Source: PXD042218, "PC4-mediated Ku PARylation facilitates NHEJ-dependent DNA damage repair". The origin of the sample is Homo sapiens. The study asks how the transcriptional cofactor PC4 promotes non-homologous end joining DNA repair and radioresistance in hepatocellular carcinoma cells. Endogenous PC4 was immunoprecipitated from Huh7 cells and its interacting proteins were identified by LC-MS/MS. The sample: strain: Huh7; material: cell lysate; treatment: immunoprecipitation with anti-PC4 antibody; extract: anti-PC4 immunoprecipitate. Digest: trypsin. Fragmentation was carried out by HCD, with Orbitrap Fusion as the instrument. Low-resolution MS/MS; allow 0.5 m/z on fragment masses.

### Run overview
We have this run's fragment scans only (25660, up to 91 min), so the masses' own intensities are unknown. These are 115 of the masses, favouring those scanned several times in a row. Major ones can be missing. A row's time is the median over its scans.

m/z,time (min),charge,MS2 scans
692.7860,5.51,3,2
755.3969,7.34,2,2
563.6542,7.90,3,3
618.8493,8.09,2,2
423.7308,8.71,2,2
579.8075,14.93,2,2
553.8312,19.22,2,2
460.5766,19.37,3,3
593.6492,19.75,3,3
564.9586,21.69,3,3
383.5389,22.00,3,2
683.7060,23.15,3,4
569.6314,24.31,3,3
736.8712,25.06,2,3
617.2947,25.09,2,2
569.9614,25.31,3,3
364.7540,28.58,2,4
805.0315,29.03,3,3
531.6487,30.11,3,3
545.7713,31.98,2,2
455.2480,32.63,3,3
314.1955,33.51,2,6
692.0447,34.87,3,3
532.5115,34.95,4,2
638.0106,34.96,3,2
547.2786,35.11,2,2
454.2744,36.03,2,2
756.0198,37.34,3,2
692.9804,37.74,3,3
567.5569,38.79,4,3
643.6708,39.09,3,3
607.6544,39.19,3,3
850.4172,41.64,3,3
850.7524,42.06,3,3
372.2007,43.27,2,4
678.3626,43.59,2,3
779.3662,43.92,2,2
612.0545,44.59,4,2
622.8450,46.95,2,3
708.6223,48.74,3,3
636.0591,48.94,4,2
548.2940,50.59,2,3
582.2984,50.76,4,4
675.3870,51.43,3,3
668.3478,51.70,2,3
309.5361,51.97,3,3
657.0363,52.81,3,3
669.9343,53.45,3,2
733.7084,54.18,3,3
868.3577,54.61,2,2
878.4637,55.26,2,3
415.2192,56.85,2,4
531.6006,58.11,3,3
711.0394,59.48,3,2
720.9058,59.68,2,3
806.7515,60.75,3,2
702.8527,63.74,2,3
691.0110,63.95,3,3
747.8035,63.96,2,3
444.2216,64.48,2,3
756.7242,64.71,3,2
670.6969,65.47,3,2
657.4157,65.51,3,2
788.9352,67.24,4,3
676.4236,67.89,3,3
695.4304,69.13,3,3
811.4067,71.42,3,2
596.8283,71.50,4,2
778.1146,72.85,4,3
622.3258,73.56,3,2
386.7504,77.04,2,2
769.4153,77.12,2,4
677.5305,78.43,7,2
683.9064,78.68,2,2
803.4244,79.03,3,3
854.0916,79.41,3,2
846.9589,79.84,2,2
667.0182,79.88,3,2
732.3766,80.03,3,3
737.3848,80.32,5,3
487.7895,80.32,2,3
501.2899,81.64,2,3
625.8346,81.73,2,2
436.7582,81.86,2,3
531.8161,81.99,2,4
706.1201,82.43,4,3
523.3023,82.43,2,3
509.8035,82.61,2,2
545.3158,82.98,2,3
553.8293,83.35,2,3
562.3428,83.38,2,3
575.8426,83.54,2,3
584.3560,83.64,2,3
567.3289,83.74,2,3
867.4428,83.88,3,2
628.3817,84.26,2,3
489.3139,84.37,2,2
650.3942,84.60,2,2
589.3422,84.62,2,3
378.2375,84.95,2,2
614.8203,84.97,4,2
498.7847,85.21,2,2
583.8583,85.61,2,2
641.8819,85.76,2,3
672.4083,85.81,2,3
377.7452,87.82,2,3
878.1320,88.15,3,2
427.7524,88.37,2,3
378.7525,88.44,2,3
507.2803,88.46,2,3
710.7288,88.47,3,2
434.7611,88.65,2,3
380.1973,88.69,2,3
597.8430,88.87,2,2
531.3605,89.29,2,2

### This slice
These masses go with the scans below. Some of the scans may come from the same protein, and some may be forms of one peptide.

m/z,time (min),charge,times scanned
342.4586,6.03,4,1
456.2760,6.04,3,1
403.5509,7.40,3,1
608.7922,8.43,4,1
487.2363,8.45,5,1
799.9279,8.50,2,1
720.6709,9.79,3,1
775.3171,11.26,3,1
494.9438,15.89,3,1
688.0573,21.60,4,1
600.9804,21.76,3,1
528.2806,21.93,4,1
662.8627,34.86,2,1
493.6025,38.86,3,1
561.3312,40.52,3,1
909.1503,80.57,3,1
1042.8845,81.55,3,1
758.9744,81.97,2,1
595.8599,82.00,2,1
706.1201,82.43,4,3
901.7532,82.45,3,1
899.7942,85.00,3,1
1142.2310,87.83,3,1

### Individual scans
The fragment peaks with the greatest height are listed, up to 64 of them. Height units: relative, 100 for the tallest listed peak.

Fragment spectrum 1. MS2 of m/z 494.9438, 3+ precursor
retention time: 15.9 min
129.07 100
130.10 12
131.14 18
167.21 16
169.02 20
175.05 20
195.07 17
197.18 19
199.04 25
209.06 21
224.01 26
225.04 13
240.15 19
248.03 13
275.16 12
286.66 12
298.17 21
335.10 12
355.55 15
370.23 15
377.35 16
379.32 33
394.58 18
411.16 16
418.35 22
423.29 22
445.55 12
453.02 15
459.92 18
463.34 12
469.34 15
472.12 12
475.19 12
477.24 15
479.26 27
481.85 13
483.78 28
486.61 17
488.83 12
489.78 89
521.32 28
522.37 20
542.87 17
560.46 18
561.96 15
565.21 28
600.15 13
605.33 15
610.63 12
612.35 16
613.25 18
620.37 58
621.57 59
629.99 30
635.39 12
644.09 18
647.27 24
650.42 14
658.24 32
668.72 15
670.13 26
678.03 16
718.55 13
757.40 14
ID: KIQVEKHVSVC(+57.02)R 0.99
From: Cell growth-regulating nucleolar protein (LYAR, Q9NX58)
Peak labels: {"y1": 175.05, "y2": 335.10, "b3": 370.23, "y6++": 379.32, "b4": 469.34, "b8++": 481.85, "y4": 521.32, "y5": 620.37, "y10++": 621.57, "y11++": 678.03, "y6": 757.40}

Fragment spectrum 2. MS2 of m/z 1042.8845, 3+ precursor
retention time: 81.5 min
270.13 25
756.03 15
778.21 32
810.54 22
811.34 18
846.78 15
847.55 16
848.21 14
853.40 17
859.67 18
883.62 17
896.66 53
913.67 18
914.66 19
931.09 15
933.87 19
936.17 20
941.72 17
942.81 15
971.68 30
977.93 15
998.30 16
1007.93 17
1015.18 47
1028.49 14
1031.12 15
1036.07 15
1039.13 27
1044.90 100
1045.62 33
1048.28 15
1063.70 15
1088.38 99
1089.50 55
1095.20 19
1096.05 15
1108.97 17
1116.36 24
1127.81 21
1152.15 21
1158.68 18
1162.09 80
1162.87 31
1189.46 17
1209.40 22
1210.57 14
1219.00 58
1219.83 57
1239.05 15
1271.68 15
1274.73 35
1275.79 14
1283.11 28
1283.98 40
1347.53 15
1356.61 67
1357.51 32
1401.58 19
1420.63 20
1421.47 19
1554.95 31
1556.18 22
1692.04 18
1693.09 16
ID: TSVQFQNFSPTVVHPGDLQTQLAVQTKR 0.90
From: AP-2 complex subunit alpha-1 (AP2A1, O95782)
Peak labels: {"b3-H2O": 270.13, "y14++": 778.21, "y15++": 846.78, "b18++": 977.93, "y19++ or y9": 1044.90, "y20++": 1088.38, "y21++": 1162.09, "y22++": 1219.00, "y23++": 1283.11, "y24++": 1356.61, "y25++": 1420.63, "y14": 1554.95, "y15": 1692.04, "y15 M+1": 1693.09}

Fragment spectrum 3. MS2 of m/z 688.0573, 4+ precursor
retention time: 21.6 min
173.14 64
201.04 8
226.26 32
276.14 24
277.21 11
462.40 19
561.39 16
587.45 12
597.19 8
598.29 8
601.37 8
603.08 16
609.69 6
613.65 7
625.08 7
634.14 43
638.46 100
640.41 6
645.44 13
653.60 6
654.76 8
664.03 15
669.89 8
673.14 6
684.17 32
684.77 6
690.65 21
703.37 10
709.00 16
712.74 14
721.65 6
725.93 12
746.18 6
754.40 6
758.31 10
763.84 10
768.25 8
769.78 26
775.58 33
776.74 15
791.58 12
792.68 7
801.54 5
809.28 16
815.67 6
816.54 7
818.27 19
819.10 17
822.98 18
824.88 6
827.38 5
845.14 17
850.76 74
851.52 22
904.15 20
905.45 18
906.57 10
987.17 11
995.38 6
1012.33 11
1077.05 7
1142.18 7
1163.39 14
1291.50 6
ID: SLPKATETDC(+57.02)NDKC(+57.02)SHNTEVGETR 0.99
From: HMG box transcription factor BBX (BBX, Q8WY36)
Peak labels: {"a2": 173.14, "b2": 201.04, "y2": 276.14, "y4": 462.40, "y5": 561.39, "b6": 598.29, "y15+++": 603.08, "y11++": 645.44, "y6": 690.65, "y20+++": 775.58, "y7": 791.58, "y7 M+1": 792.68, "y21+++": 818.27, "y22+++": 850.76, "y15++": 904.15, "y8": 905.45, "y8 M+1": 906.57, "y17++": 1012.33}

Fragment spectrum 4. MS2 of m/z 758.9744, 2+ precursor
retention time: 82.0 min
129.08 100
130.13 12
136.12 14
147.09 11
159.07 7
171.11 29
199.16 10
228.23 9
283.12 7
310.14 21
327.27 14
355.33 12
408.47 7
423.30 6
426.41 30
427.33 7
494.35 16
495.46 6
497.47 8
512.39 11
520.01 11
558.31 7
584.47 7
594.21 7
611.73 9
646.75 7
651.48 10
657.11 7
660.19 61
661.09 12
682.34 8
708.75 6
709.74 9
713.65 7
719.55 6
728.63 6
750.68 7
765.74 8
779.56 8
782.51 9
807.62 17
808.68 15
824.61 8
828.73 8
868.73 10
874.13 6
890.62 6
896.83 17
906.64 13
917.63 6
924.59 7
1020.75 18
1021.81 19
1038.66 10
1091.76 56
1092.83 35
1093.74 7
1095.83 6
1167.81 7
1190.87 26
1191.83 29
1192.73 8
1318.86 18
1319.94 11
ID: VVKVANVSLLALYK 0.99
From: Small ribosomal subunit protein uS12 (RPS23, P62266)
Peak labels: {"y1-H2O": 129.08, "immonium Y": 136.12, "y1": 147.09, "a2": 171.11, "b2": 199.16, "y2": 310.14, "b3": 327.27, "b4-H2O": 408.47, "y3": 423.30, "b4": 426.41, "b4 M+1": 427.33, "y4": 494.35, "y4 M+1": 495.46, "b5": 497.47, "b10++": 512.39, "y12++": 660.19, "y13++": 709.74, "b8-H2O": 779.56, "y7": 807.62, "y8": 906.64, "y9": 1020.75, "y10": 1091.76, "y10 M+1": 1092.83, "y11 or b12-NH3": 1190.87, "y12": 1318.86, "y12 M+1": 1319.94}

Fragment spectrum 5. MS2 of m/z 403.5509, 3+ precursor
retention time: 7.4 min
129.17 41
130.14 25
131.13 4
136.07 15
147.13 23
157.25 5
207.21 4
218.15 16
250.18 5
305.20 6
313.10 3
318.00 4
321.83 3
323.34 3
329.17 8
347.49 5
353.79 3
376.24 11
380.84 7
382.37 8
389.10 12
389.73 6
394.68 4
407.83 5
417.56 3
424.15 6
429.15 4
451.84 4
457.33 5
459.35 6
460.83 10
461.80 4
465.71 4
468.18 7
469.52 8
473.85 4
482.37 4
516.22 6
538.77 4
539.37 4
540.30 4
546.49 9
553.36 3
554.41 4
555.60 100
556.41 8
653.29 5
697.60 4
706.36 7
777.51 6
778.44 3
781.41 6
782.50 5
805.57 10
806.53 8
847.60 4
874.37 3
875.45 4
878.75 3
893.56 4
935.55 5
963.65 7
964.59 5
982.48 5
ID: VGDRKNYASAK 0.99
From: Nucleolar protein 58 (NOP58, Q9Y2X3)
Peak labels: {"a2 or y1-H2O": 129.17, "immonium Y": 136.07, "y1": 147.13, "b2": 157.25, "y2": 218.15, "y3": 305.20, "y4": 376.24, "y8++": 469.52, "y10-H2O++": 546.49, "y10++": 555.60, "y7": 781.41}

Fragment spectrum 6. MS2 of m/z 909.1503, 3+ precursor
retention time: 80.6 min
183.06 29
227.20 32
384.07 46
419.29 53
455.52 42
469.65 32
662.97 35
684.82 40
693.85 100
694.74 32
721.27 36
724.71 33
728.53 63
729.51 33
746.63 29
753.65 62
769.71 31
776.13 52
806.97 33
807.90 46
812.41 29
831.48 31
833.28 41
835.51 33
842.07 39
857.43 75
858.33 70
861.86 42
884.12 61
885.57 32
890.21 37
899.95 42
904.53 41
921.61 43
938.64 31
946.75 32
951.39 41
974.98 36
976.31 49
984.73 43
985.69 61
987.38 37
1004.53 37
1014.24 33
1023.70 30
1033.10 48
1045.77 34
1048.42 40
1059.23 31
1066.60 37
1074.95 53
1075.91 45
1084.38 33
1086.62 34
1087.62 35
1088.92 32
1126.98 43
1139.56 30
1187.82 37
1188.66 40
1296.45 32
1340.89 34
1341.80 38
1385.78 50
ID: VKNIPSIFNTPEPTTTQEPLVGSQK 0.99
From: HMG box transcription factor BBX (BBX, Q8WY36)
Peak labels: {"y4": 419.29, "b4": 455.52, "y13++": 693.85, "y7": 728.53, "y7 M+1": 729.51, "b15-NH3++": 812.41, "y8 or y16++": 857.43, "y9": 985.69, "b19++": 1048.42, "y10": 1086.62, "y20++": 1087.62, "y11": 1187.82, "b12": 1340.89, "y13": 1385.78}

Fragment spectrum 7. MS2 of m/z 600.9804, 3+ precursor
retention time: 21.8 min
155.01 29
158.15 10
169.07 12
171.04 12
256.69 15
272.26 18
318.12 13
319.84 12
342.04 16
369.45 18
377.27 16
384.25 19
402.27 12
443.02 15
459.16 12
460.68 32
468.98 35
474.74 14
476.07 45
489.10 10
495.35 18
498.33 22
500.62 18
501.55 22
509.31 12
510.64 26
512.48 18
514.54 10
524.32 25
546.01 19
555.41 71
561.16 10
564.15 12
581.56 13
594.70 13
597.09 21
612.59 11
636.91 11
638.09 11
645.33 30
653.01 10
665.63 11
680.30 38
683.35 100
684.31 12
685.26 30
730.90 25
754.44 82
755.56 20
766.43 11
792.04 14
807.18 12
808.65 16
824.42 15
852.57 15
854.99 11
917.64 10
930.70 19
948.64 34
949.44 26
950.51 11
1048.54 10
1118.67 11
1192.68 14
ID: APSKQPPAGNVAQGPEPR 0.98
From: Inversin (INVS, Q9Y283)
Peak labels: {"y1-NH3": 158.15, "b2": 169.07, "b5++": 256.69, "y2": 272.26, "b4": 384.25, "b10++": 474.74, "b5-NH3": 495.35, "y4": 498.33, "b11++": 524.32, "y5": 555.41, "y12++": 597.09, "y13++": 645.33, "y6": 683.35, "y6 M+1": 684.31, "y7": 754.44, "y7 M+1": 755.56, "b10": 948.64, "b12": 1118.67, "y12": 1192.68}

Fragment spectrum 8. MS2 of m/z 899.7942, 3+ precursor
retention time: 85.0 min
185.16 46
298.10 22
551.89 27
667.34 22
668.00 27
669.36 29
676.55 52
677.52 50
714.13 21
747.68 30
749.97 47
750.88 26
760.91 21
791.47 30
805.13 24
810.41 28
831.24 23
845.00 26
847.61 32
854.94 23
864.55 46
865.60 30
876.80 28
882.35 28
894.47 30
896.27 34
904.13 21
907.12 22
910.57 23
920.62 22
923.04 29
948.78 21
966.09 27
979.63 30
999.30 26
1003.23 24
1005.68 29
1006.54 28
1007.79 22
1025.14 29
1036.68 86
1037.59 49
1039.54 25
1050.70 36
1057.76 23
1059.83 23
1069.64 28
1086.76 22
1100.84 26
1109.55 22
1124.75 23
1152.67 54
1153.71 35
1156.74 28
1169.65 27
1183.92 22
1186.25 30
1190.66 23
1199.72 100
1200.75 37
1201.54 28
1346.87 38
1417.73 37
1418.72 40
ID: IVDGSRFTEFKAFYGDTLVTGFAR 0.90
From: Methylcrotonoyl-CoA carboxylase beta chain, mitochondrial (MCCC2, Q9HCC0)
Peak labels: {"a2": 185.16, "b12++": 676.55, "b13++": 749.97, "y8": 864.55, "y8 M+1": 865.60, "y9": 979.63, "b9": 1005.68, "y10": 1036.68, "y10 M+1": 1037.59, "b20++": 1124.75, "b10": 1152.67, "b10 M+1": 1153.71, "y11": 1199.72, "y11 M+1": 1200.75, "y12": 1346.87, "y13": 1417.73, "y13 M+1": 1418.72}

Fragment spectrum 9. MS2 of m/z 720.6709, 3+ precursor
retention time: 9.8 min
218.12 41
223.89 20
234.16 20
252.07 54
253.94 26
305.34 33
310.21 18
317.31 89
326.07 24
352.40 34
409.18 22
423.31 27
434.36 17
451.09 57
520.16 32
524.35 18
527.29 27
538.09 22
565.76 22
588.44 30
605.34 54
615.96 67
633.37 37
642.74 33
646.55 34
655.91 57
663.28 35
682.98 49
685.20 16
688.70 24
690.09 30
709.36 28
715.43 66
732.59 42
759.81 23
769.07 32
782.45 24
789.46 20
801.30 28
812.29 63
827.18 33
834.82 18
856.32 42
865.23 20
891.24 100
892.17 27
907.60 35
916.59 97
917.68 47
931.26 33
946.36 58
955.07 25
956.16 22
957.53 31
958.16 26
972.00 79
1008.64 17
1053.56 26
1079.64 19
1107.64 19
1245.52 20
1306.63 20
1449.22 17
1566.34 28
ID: GGHGAASPSEKGAHPSGGADDVAK 0.90
From: Cytoskeleton-associated protein 4 (CKAP4, Q07065)
Peak labels: {"y2": 218.12, "b3-H2O": 234.16, "b3": 252.07, "y3": 317.31, "a6": 423.31, "b6": 451.09, "b7-H2O": 520.16, "y11++": 527.29, "b7": 538.09, "y22+++": 682.98, "y8": 732.59, "y9-H2O": 801.30, "y17++": 812.29, "b20++": 865.23, "y19++": 891.24, "y10": 916.59, "y10 M+1": 917.68, "y21++": 955.07, "b22++": 972.00, "y11": 1053.56, "b13": 1107.64}

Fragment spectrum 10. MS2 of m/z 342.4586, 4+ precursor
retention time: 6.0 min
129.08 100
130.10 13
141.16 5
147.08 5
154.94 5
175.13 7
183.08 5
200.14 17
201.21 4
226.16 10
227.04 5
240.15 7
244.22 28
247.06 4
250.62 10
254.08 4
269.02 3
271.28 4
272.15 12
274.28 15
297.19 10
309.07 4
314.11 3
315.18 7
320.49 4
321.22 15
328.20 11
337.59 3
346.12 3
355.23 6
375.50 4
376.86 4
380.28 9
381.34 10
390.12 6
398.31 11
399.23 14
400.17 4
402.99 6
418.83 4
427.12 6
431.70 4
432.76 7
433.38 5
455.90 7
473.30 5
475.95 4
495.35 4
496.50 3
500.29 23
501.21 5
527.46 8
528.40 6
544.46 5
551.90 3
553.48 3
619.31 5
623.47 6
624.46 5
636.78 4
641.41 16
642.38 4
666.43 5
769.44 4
ID: AGAAKAKKPAGATPK 0.99
From: Histone H1.5 (H1-5, P16401)
Peak labels: {"b2": 129.08, "y1": 147.08, "b3": 200.14, "y2-H2O": 226.16, "y2": 244.22, "b4": 271.28, "y7++": 321.22, "y3-NH3": 328.20, "b5-H2O": 381.34, "y4-H2O": 398.31, "b5": 399.23, "b5 M+1": 400.17, "y5": 473.30, "y7": 641.41, "y7 M+1": 642.38, "y8": 769.44}

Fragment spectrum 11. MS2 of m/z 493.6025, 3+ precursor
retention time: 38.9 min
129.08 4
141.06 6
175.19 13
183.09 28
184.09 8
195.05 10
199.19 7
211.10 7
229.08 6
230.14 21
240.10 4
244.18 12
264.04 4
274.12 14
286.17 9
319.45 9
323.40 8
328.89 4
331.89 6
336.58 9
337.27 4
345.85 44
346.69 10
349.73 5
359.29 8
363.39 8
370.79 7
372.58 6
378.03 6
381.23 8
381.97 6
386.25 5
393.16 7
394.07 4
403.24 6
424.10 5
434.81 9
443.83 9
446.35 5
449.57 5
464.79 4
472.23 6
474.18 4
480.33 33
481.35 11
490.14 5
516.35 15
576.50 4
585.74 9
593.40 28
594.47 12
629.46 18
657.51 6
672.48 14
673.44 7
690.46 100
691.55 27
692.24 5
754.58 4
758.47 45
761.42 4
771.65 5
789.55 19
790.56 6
ID: KKDGSSSVPLSFAR 0.99
From: Nucleolar MIF4G domain-containing protein 1 (NOM1, Q5C9Z4)
Peak labels: {"y1": 175.19, "b7++": 345.85, "b9-H2O++": 434.81, "b9++": 443.83, "y4": 480.33, "y4 M+1": 481.35, "b5": 516.35, "y5": 593.40, "y5 M+1": 594.47, "y6-H2O": 672.48, "y6": 690.46, "y6 M+1": 691.55, "y7 or b8": 789.55}

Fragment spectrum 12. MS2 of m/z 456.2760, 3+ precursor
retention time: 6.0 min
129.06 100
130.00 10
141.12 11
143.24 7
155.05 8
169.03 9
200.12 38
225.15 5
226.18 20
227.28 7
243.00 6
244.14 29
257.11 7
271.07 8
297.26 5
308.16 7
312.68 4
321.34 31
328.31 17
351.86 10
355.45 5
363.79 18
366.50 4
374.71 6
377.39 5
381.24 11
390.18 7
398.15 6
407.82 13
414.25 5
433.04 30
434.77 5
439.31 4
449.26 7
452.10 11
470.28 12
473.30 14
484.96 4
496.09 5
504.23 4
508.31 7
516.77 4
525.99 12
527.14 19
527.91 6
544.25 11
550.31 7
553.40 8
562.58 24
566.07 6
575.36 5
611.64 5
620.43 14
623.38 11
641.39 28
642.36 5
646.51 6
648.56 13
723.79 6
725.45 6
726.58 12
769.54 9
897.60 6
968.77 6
The same neutral mass as scan 10, in a different charge state and at about the same time. The peaks in common include that scan's b2, b3, b4, y2, y5, y7, y7++ and y8.
ID: AGAAKAKKPAGATPK 0.99
From: Histone H1.5 (H1-5, P16401)
Peak labels: {"b2": 129.06, "b3": 200.12, "y2-H2O": 226.18, "y2": 244.14, "b4": 271.07, "y7++": 321.34, "b8++": 363.79, "b5-H2O": 381.24, "b14+++ or y13-H2O+++": 407.82, "y14+++": 433.04, "y9++": 449.26, "b6": 470.28, "y5": 473.30, "y10++": 484.96, "y6": 544.25, "b13++": 562.58, "y7-H2O": 623.38, "y7": 641.39, "y7 M+1": 642.36, "y14++": 648.56, "b8": 726.58, "y8": 769.54, "y9": 897.60}

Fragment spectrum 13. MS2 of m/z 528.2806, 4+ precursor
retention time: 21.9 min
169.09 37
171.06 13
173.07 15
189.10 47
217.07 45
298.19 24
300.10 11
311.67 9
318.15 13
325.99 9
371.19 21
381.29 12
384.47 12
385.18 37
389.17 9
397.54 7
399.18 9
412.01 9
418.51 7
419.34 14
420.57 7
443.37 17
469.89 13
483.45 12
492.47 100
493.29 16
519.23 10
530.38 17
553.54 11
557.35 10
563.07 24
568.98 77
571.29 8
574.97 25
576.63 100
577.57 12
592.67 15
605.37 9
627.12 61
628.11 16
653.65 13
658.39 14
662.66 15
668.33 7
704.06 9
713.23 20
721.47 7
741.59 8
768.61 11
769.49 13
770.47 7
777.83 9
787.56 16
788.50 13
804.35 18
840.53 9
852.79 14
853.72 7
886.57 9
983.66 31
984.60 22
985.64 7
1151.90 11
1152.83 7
ID: SETAPAETATPAPVEKSPAKK 0.99
From: Histone H1.5 (H1-5, P16401)
Peak labels: {"a2": 189.10, "b2": 217.07, "b3-H2O": 300.10, "b3": 318.15, "b4-H2O": 371.19, "b4": 389.17, "y12+++": 418.51, "y4": 443.37, "y9++": 492.47, "y5": 530.38, "b6": 557.35, "y17+++": 574.97, "y11++": 576.63, "y12++": 627.12, "y6 or a7": 658.39, "y13++ or b14++": 662.66, "b7-H2O": 668.33, "y14++": 713.23, "y15-H2O++": 768.61, "y7-H2O or b8-H2O": 769.49, "y15++": 777.83, "y7": 787.56, "b9-H2O": 840.53, "y8": 886.57, "y9": 983.66, "y9 M+1": 984.60}

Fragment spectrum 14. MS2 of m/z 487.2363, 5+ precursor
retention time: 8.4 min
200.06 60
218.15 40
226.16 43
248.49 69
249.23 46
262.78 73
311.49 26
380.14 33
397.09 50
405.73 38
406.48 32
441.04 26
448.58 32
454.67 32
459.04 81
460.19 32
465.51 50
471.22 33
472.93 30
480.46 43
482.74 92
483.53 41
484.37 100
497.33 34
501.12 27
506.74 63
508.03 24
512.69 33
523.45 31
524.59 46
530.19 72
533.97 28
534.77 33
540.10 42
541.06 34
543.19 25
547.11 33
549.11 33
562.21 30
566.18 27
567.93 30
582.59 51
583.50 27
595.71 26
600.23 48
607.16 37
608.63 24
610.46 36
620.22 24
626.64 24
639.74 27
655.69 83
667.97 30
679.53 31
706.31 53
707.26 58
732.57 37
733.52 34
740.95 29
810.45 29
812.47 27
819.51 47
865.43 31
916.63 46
Relative to scan 9, the neutral mass is about 272.15 Da heavier. Shared peaks include scan 9's y2, y8 and y10. Shifted by that mass: scan 9's b7 to 810.45 (b10 here).
ID: GSKGGHGAASPSEKGAHPSGGADDVAK 0.99
From: Cytoskeleton-associated protein 4 (CKAP4, Q07065)
Peak labels: {"y2": 218.15, "b14++": 626.64, "y14++": 655.69, "y8": 732.57, "b10": 810.45, "y9": 819.51, "y10": 916.63}

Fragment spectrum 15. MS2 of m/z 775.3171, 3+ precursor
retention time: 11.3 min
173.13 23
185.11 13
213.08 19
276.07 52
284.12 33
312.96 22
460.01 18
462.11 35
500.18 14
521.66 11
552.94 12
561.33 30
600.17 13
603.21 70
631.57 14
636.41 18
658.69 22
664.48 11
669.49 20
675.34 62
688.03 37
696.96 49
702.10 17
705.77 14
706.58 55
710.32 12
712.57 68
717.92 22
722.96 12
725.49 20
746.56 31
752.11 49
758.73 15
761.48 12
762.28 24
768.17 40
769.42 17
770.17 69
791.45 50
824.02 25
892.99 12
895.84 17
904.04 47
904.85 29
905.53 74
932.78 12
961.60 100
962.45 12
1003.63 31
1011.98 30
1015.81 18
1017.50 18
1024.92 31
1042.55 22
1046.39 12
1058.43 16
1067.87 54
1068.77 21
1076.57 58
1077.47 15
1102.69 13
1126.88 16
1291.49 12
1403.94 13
Compared with scan 3, the neutral mass is about 425.27 Da lighter. Recurring here: scan 3's y2, y4, y5, y7, y8, y15++, y15+++ and y17++. Moved by the same mass: scan 3's b6 to 173.13 (b2 here).
ID: ATETDC(+57.02)NDKC(+57.02)SHNTEVGETR 0.99
From: HMG box transcription factor BBX (BBX, Q8WY36)
Peak labels: {"b2": 173.13, "y2": 276.07, "b3-H2O": 284.12, "y4": 462.11, "b5-H2O": 500.18, "y5": 561.33, "y15+++": 603.21, "y11-H2O++": 636.41, "y17+++": 675.34, "b12++": 710.32, "y19+++": 752.11, "y7": 791.45, "y14++": 824.02, "y15++": 904.04, "y8": 905.53, "y16++": 961.60, "y17++": 1011.98, "b9-H2O": 1017.50, "b18++": 1024.92, "y9": 1042.55, "y18++": 1076.57, "y19++": 1126.88}

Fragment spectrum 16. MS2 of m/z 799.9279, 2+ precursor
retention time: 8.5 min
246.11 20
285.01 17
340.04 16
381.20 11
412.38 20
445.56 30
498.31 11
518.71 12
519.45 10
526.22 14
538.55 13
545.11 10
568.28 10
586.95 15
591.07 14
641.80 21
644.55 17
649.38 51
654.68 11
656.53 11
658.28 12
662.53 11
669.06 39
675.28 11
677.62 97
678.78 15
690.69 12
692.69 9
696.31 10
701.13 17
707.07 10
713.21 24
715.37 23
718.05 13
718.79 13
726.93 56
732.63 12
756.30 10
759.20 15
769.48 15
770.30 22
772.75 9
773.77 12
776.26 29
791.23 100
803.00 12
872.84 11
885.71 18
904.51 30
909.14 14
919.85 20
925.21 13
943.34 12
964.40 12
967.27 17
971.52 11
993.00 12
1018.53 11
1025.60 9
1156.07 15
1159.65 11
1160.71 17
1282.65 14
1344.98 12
ID: SSQHKQDLTEKAVK 0.99
From: Cytoskeleton-associated protein 4 (CKAP4, Q07065)
Peak labels: {"y2": 246.11, "b3-H2O": 285.01, "y4": 445.56, "b5": 568.28, "y6-NH3": 658.28, "y6": 675.28, "b12++": 677.62, "b6": 696.31, "b13++": 726.93, "precursor-H2O++": 791.23, "b9": 1025.60, "y10": 1159.65, "b11": 1282.65}

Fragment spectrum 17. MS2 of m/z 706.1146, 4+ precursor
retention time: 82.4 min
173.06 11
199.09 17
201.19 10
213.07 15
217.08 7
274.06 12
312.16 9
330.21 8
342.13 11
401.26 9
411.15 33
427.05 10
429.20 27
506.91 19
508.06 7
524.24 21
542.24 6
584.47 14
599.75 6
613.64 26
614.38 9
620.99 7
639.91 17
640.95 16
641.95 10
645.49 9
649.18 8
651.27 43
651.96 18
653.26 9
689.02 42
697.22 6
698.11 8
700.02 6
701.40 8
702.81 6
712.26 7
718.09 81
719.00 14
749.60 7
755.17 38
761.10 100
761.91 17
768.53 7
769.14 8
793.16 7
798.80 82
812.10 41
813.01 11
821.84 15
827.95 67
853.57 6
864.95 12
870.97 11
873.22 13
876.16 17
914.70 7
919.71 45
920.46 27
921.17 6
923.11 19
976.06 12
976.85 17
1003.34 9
ID: (-17.03)-QTESLESLLSKSQEHEQRLAALQGR 0.99
From: Cytoskeleton-associated protein 4 (CKAP4, Q07065)
Peak labels: {"b2": 213.07, "b3": 342.13, "b4-H2O": 411.15, "b4": 429.20, "y9++ or y13-H2O+++": 506.91, "b5-H2O": 524.24, "b5": 542.24, "y15+++": 584.47, "y16+++": 613.64, "y11++": 639.91, "y17+++": 651.27, "b6-H2O": 653.26, "y18+++": 689.02, "y19+++": 718.09, "y20+++": 761.10, "y13++": 768.53, "y21+++": 798.80, "y14++": 812.10, "y15++": 876.16, "y16++": 919.71, "y17++": 976.06}

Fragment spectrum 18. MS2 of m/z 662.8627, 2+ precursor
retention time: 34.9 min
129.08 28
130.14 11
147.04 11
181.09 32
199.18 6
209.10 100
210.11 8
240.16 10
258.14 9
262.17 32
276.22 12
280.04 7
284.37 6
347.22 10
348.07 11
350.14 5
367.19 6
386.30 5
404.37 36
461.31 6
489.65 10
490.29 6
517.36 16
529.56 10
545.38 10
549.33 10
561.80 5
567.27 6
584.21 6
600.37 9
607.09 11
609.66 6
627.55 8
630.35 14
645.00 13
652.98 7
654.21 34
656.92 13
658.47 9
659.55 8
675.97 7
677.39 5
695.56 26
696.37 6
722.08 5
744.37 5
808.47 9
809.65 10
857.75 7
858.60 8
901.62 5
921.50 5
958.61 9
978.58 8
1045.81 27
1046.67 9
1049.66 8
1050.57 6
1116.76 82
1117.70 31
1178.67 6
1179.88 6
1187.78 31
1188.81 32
ID: HAASTVQILGAEK 0.99
From: Nucleolar protein 58 (NOP58, Q9Y2X3)
Peak labels: {"y1-H2O": 129.08, "y1": 147.04, "a2": 181.09, "b2": 209.10, "y2-H2O": 258.14, "b3-H2O": 262.17, "y2": 276.22, "b3": 280.04, "y3": 347.22, "b4": 367.19, "y4-H2O": 386.30, "y4": 404.37, "y5": 517.36, "b6-H2O": 549.33, "b6": 567.27, "y6": 630.35, "precursor-H2O++": 654.21, "b7-H2O": 677.39, "b7": 695.56, "b7 M+1": 696.37, "b8": 808.47, "y8": 857.75, "b9": 921.50, "y9": 958.61, "b10": 978.58, "y10": 1045.81, "y10 M+1": 1046.67, "b11": 1049.66, "b11 M+1": 1050.57, "y11": 1116.76, "y11 M+1": 1117.70, "b12": 1178.67, "y12": 1187.78}

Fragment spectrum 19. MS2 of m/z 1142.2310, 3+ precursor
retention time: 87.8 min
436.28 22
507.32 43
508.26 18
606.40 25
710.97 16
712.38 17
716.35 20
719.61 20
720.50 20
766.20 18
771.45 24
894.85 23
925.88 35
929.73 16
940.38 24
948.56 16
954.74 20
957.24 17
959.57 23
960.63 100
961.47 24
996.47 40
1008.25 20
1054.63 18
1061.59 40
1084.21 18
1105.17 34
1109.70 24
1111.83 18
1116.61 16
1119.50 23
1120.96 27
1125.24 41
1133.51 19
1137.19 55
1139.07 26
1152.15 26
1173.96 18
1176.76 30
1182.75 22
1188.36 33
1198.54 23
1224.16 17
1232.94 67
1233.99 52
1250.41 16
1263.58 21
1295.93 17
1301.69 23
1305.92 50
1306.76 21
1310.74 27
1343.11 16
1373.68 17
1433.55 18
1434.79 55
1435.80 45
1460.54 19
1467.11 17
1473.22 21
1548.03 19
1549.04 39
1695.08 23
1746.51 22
ID: N(+0.98)GKKITAFVPNDGC(+57.02)LNFIEENDEVLVAGFGR 0.55
From: Small ribosomal subunit protein uS12 (RPS23, P62266), if the peptide is right
Peak labels: {"y4": 436.28, "y5": 507.32, "y5 M+1": 508.26, "y6": 606.40, "y7": 719.61, "b9": 960.63, "b18++": 996.47, "b20++": 1125.24, "y11": 1176.76, "y22-H2O++": 1224.16, "y22++": 1232.94, "y13": 1434.79, "y13 M+1": 1435.80}

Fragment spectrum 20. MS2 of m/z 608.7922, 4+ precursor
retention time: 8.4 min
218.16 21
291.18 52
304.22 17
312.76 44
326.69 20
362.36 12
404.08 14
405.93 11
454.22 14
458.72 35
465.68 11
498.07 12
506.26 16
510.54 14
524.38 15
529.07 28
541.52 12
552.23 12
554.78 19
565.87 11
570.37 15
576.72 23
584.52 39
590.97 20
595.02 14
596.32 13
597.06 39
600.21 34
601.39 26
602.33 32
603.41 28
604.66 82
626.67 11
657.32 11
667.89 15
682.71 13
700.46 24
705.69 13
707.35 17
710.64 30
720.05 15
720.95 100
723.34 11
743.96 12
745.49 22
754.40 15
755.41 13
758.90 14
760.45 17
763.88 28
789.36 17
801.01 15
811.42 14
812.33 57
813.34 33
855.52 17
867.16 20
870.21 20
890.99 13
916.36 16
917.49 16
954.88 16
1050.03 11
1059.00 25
Same neutral mass as scan 14, at another charge and at about the same time. Shared peaks include scan 14's b14++, y2 and y10.
ID: GSKGGHGAASPSEKGAHPSGGADDVAK 0.99
From: Cytoskeleton-associated protein 4 (CKAP4, Q07065)
Peak labels: {"y2": 218.16, "b7++": 291.18, "b8++": 326.69, "b9++": 362.36, "b10++": 405.93, "b11++": 454.22, "y10++": 458.72, "b6-H2O or b17+++": 506.26, "b6": 524.38, "precursor-H2O++++": 604.66, "b14++": 626.67, "y7-H2O": 657.32, "y15++": 720.05, "y24+++": 720.95, "b9": 723.34, "b17++": 758.90, "y17++": 812.33, "y18++": 855.52, "y19++": 890.99, "y10": 916.36, "y21++": 954.88}

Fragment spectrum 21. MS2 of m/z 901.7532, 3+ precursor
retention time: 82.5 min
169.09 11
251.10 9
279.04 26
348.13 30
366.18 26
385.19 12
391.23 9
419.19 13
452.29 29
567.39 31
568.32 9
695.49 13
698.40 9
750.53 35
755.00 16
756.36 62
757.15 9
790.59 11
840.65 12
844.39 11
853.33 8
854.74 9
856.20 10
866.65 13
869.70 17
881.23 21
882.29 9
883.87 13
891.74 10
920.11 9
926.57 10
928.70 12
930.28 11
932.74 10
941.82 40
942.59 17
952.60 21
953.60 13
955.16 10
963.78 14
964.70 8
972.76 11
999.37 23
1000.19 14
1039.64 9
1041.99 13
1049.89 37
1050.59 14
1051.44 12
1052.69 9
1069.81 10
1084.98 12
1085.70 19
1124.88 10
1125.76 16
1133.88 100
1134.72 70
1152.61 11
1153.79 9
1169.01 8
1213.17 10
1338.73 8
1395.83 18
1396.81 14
ID: YDSAPATDGSGTALGWTVAWKN(+0.98)NYR picked at isotope +1 0.85
From: Streptavidin (P22629, Streptomyces avidinii), a common contaminant
Peak labels: {"a2": 251.10, "b2": 279.04, "b3-H2O or y5++": 348.13, "b3": 366.18, "b4-H2O": 419.19, "y3": 452.29, "y4": 567.39, "y4 M+1": 568.32, "y5": 695.49, "y11++": 698.40, "y12++": 755.00, "y21+++": 756.36, "y13++": 790.59, "y15++": 869.70, "y17++": 941.82, "y7": 952.60, "y7 M+1": 953.60, "y18++": 999.37, "y19++": 1049.89, "y20++": 1084.98, "y21++": 1133.88, "y9": 1152.61, "y9 M+1": 1153.79, "y22++": 1169.01, "y10": 1338.73, "y11": 1395.83, "y11 M+1": 1396.81}

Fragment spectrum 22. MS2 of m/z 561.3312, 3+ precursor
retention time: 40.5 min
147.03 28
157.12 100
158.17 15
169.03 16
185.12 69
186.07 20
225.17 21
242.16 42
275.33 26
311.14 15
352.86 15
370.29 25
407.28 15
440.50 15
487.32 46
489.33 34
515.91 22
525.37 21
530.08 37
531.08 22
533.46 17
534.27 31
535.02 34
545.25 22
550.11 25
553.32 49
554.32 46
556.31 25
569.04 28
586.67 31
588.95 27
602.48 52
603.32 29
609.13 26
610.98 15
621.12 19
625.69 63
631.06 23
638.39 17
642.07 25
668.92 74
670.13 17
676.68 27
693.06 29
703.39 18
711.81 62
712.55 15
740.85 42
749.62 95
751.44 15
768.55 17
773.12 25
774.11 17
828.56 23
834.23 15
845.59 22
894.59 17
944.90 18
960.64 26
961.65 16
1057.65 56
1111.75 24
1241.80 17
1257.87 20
ID: AILKQAPDNEITIKK 0.99
From: Cell growth-regulating nucleolar protein (LYAR, Q9NX58)
Peak labels: {"y1": 147.03, "a2": 157.12, "b2": 185.12, "y2": 275.33, "b7-H2O++": 352.86, "y3-H2O": 370.29, "y4": 489.33, "y5": 602.48, "y12++": 693.06, "y13++": 749.62, "b14++": 768.55, "y7": 845.59, "y8": 960.64, "y8 M+1": 961.65, "y9": 1057.65}

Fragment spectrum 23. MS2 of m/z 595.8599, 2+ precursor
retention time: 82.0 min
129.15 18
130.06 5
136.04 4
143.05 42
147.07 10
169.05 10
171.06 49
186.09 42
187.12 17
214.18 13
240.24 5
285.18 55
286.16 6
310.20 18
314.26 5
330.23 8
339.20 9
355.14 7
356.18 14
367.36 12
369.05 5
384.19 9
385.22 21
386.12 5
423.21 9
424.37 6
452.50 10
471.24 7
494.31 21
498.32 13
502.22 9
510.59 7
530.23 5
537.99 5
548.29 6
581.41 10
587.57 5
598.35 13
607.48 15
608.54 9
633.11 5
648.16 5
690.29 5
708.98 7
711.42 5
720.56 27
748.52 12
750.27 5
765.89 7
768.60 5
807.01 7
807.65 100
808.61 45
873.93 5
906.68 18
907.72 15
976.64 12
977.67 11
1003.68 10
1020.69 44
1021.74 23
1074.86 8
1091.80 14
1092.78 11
Relative to scan 4, this peptide measures about 326.23 Da lighter. Shared peaks include that scan's y1, y2, y3, y4, y7, y8, y9 and y10. Moved by the same mass: that scan's b5 to 171.06 (b2 here).
ID: VANVSLLALYK 0.99
From: Small ribosomal subunit protein uS12 (RPS23, P62266)
Peak labels: {"y1-H2O": 129.15, "immonium Y": 136.04, "a2": 143.05, "y1": 147.07, "b2": 171.06, "b3": 285.18, "y2": 310.20, "a4": 356.18, "b4-NH3": 367.36, "b4": 384.19, "y3": 423.21, "b5": 471.24, "y4": 494.31, "y5": 607.48, "y6": 720.56, "b8": 768.60, "y7": 807.65, "y7 M+1": 808.61, "y8": 906.68, "y9-NH3": 1003.68, "y9": 1020.69, "y9 M+1": 1021.74, "y10": 1091.80, "y10 M+1": 1092.78}

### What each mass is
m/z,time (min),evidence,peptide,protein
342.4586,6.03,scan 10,AGAAKAKKPAGATPK,H1-5
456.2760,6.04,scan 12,AGAAKAKKPAGATPK,H1-5
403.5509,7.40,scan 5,VGDRKNYASAK,NOP58
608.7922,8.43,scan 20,GSKGGHGAASPSEKGAHPSGGADDVAK,CKAP4
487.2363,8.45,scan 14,GSKGGHGAASPSEKGAHPSGGADDVAK,CKAP4
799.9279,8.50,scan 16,SSQHKQDLTEKAVK,CKAP4
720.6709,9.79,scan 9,GGHGAASPSEKGAHPSGGADDVAK,CKAP4
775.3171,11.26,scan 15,ATETDC(+57.02)NDKC(+57.02)SHNTEVGETR,BBX
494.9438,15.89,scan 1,KIQVEKHVSVC(+57.02)R,LYAR
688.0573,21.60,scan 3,SLPKATETDC(+57.02)NDKC(+57.02)SHNTEVGETR,BBX
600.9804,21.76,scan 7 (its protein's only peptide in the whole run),APSKQPPAGNVAQGPEPR,INVS (rests on one peptide)
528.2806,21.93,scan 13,SETAPAETATPAPVEKSPAKK,H1-5
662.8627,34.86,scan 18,HAASTVQILGAEK,NOP58
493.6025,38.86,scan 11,KKDGSSSVPLSFAR,NOM1
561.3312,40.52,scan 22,AILKQAPDNEITIKK,LYAR
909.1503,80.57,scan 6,VKNIPSIFNTPEPTTTQEPLVGSQK,BBX
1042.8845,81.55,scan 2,TSVQFQNFSPTVVHPGDLQTQLAVQTKR,AP2A1
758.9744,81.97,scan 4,VVKVANVSLLALYK,RPS23
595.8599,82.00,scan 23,VANVSLLALYK,RPS23
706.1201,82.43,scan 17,(-17.03)-QTESLESLLSKSQEHEQRLAALQGR,CKAP4
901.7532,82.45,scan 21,YDSAPATDGSGTALGWTVAWKN(+0.98)NYR picked at isotope +1,"Streptavidin (P22629) of Streptomyces avidinii, a contaminant"
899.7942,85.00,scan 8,IVDGSRFTEFKAFYGDTLVTGFAR,MCCC2
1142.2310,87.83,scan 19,N(+0.98)GKKITAFVPNDGC(+57.02)LNFIEENDEVLVAGFGR (uncertain),"RPS23, if the peptide is right"

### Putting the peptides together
- Scans 1 and 22: 2 peptides of Cell growth-regulating nucleolar protein (LYAR, Q9NX58). These scans cover residues 15-26 and 317-331 of its 379 residues.
- Scans 3, 6 and 15: 3 peptides of HMG box transcription factor BBX (BBX, Q8WY36). These scans cover residues 800-824 and 861-884 of its 941 residues.
- Scans 4 and 23: 2 peptides of Small ribosomal subunit protein uS12 (RPS23, P62266). These scans cover residues 122-135 of its 143 residues. Scan 19 may belong here too.
- Scans 5 and 18: 2 peptides of Nucleolar protein 58 (NOP58, Q9Y2X3). These scans cover residues 211-221 and 311-323 of its 529 residues.
- Scans 9, 14, 16, 17 and 20: 4 peptides of Cytoskeleton-associated protein 4 (CKAP4, Q07065). These scans cover residues 8-34, 178-191 and 430-454 of its 602 residues.
- Scans 10, 12 and 13: 2 peptides of Histone H1.5 (H1-5, P16401). These scans cover residues 2-22 and 126-140 of its 226 residues.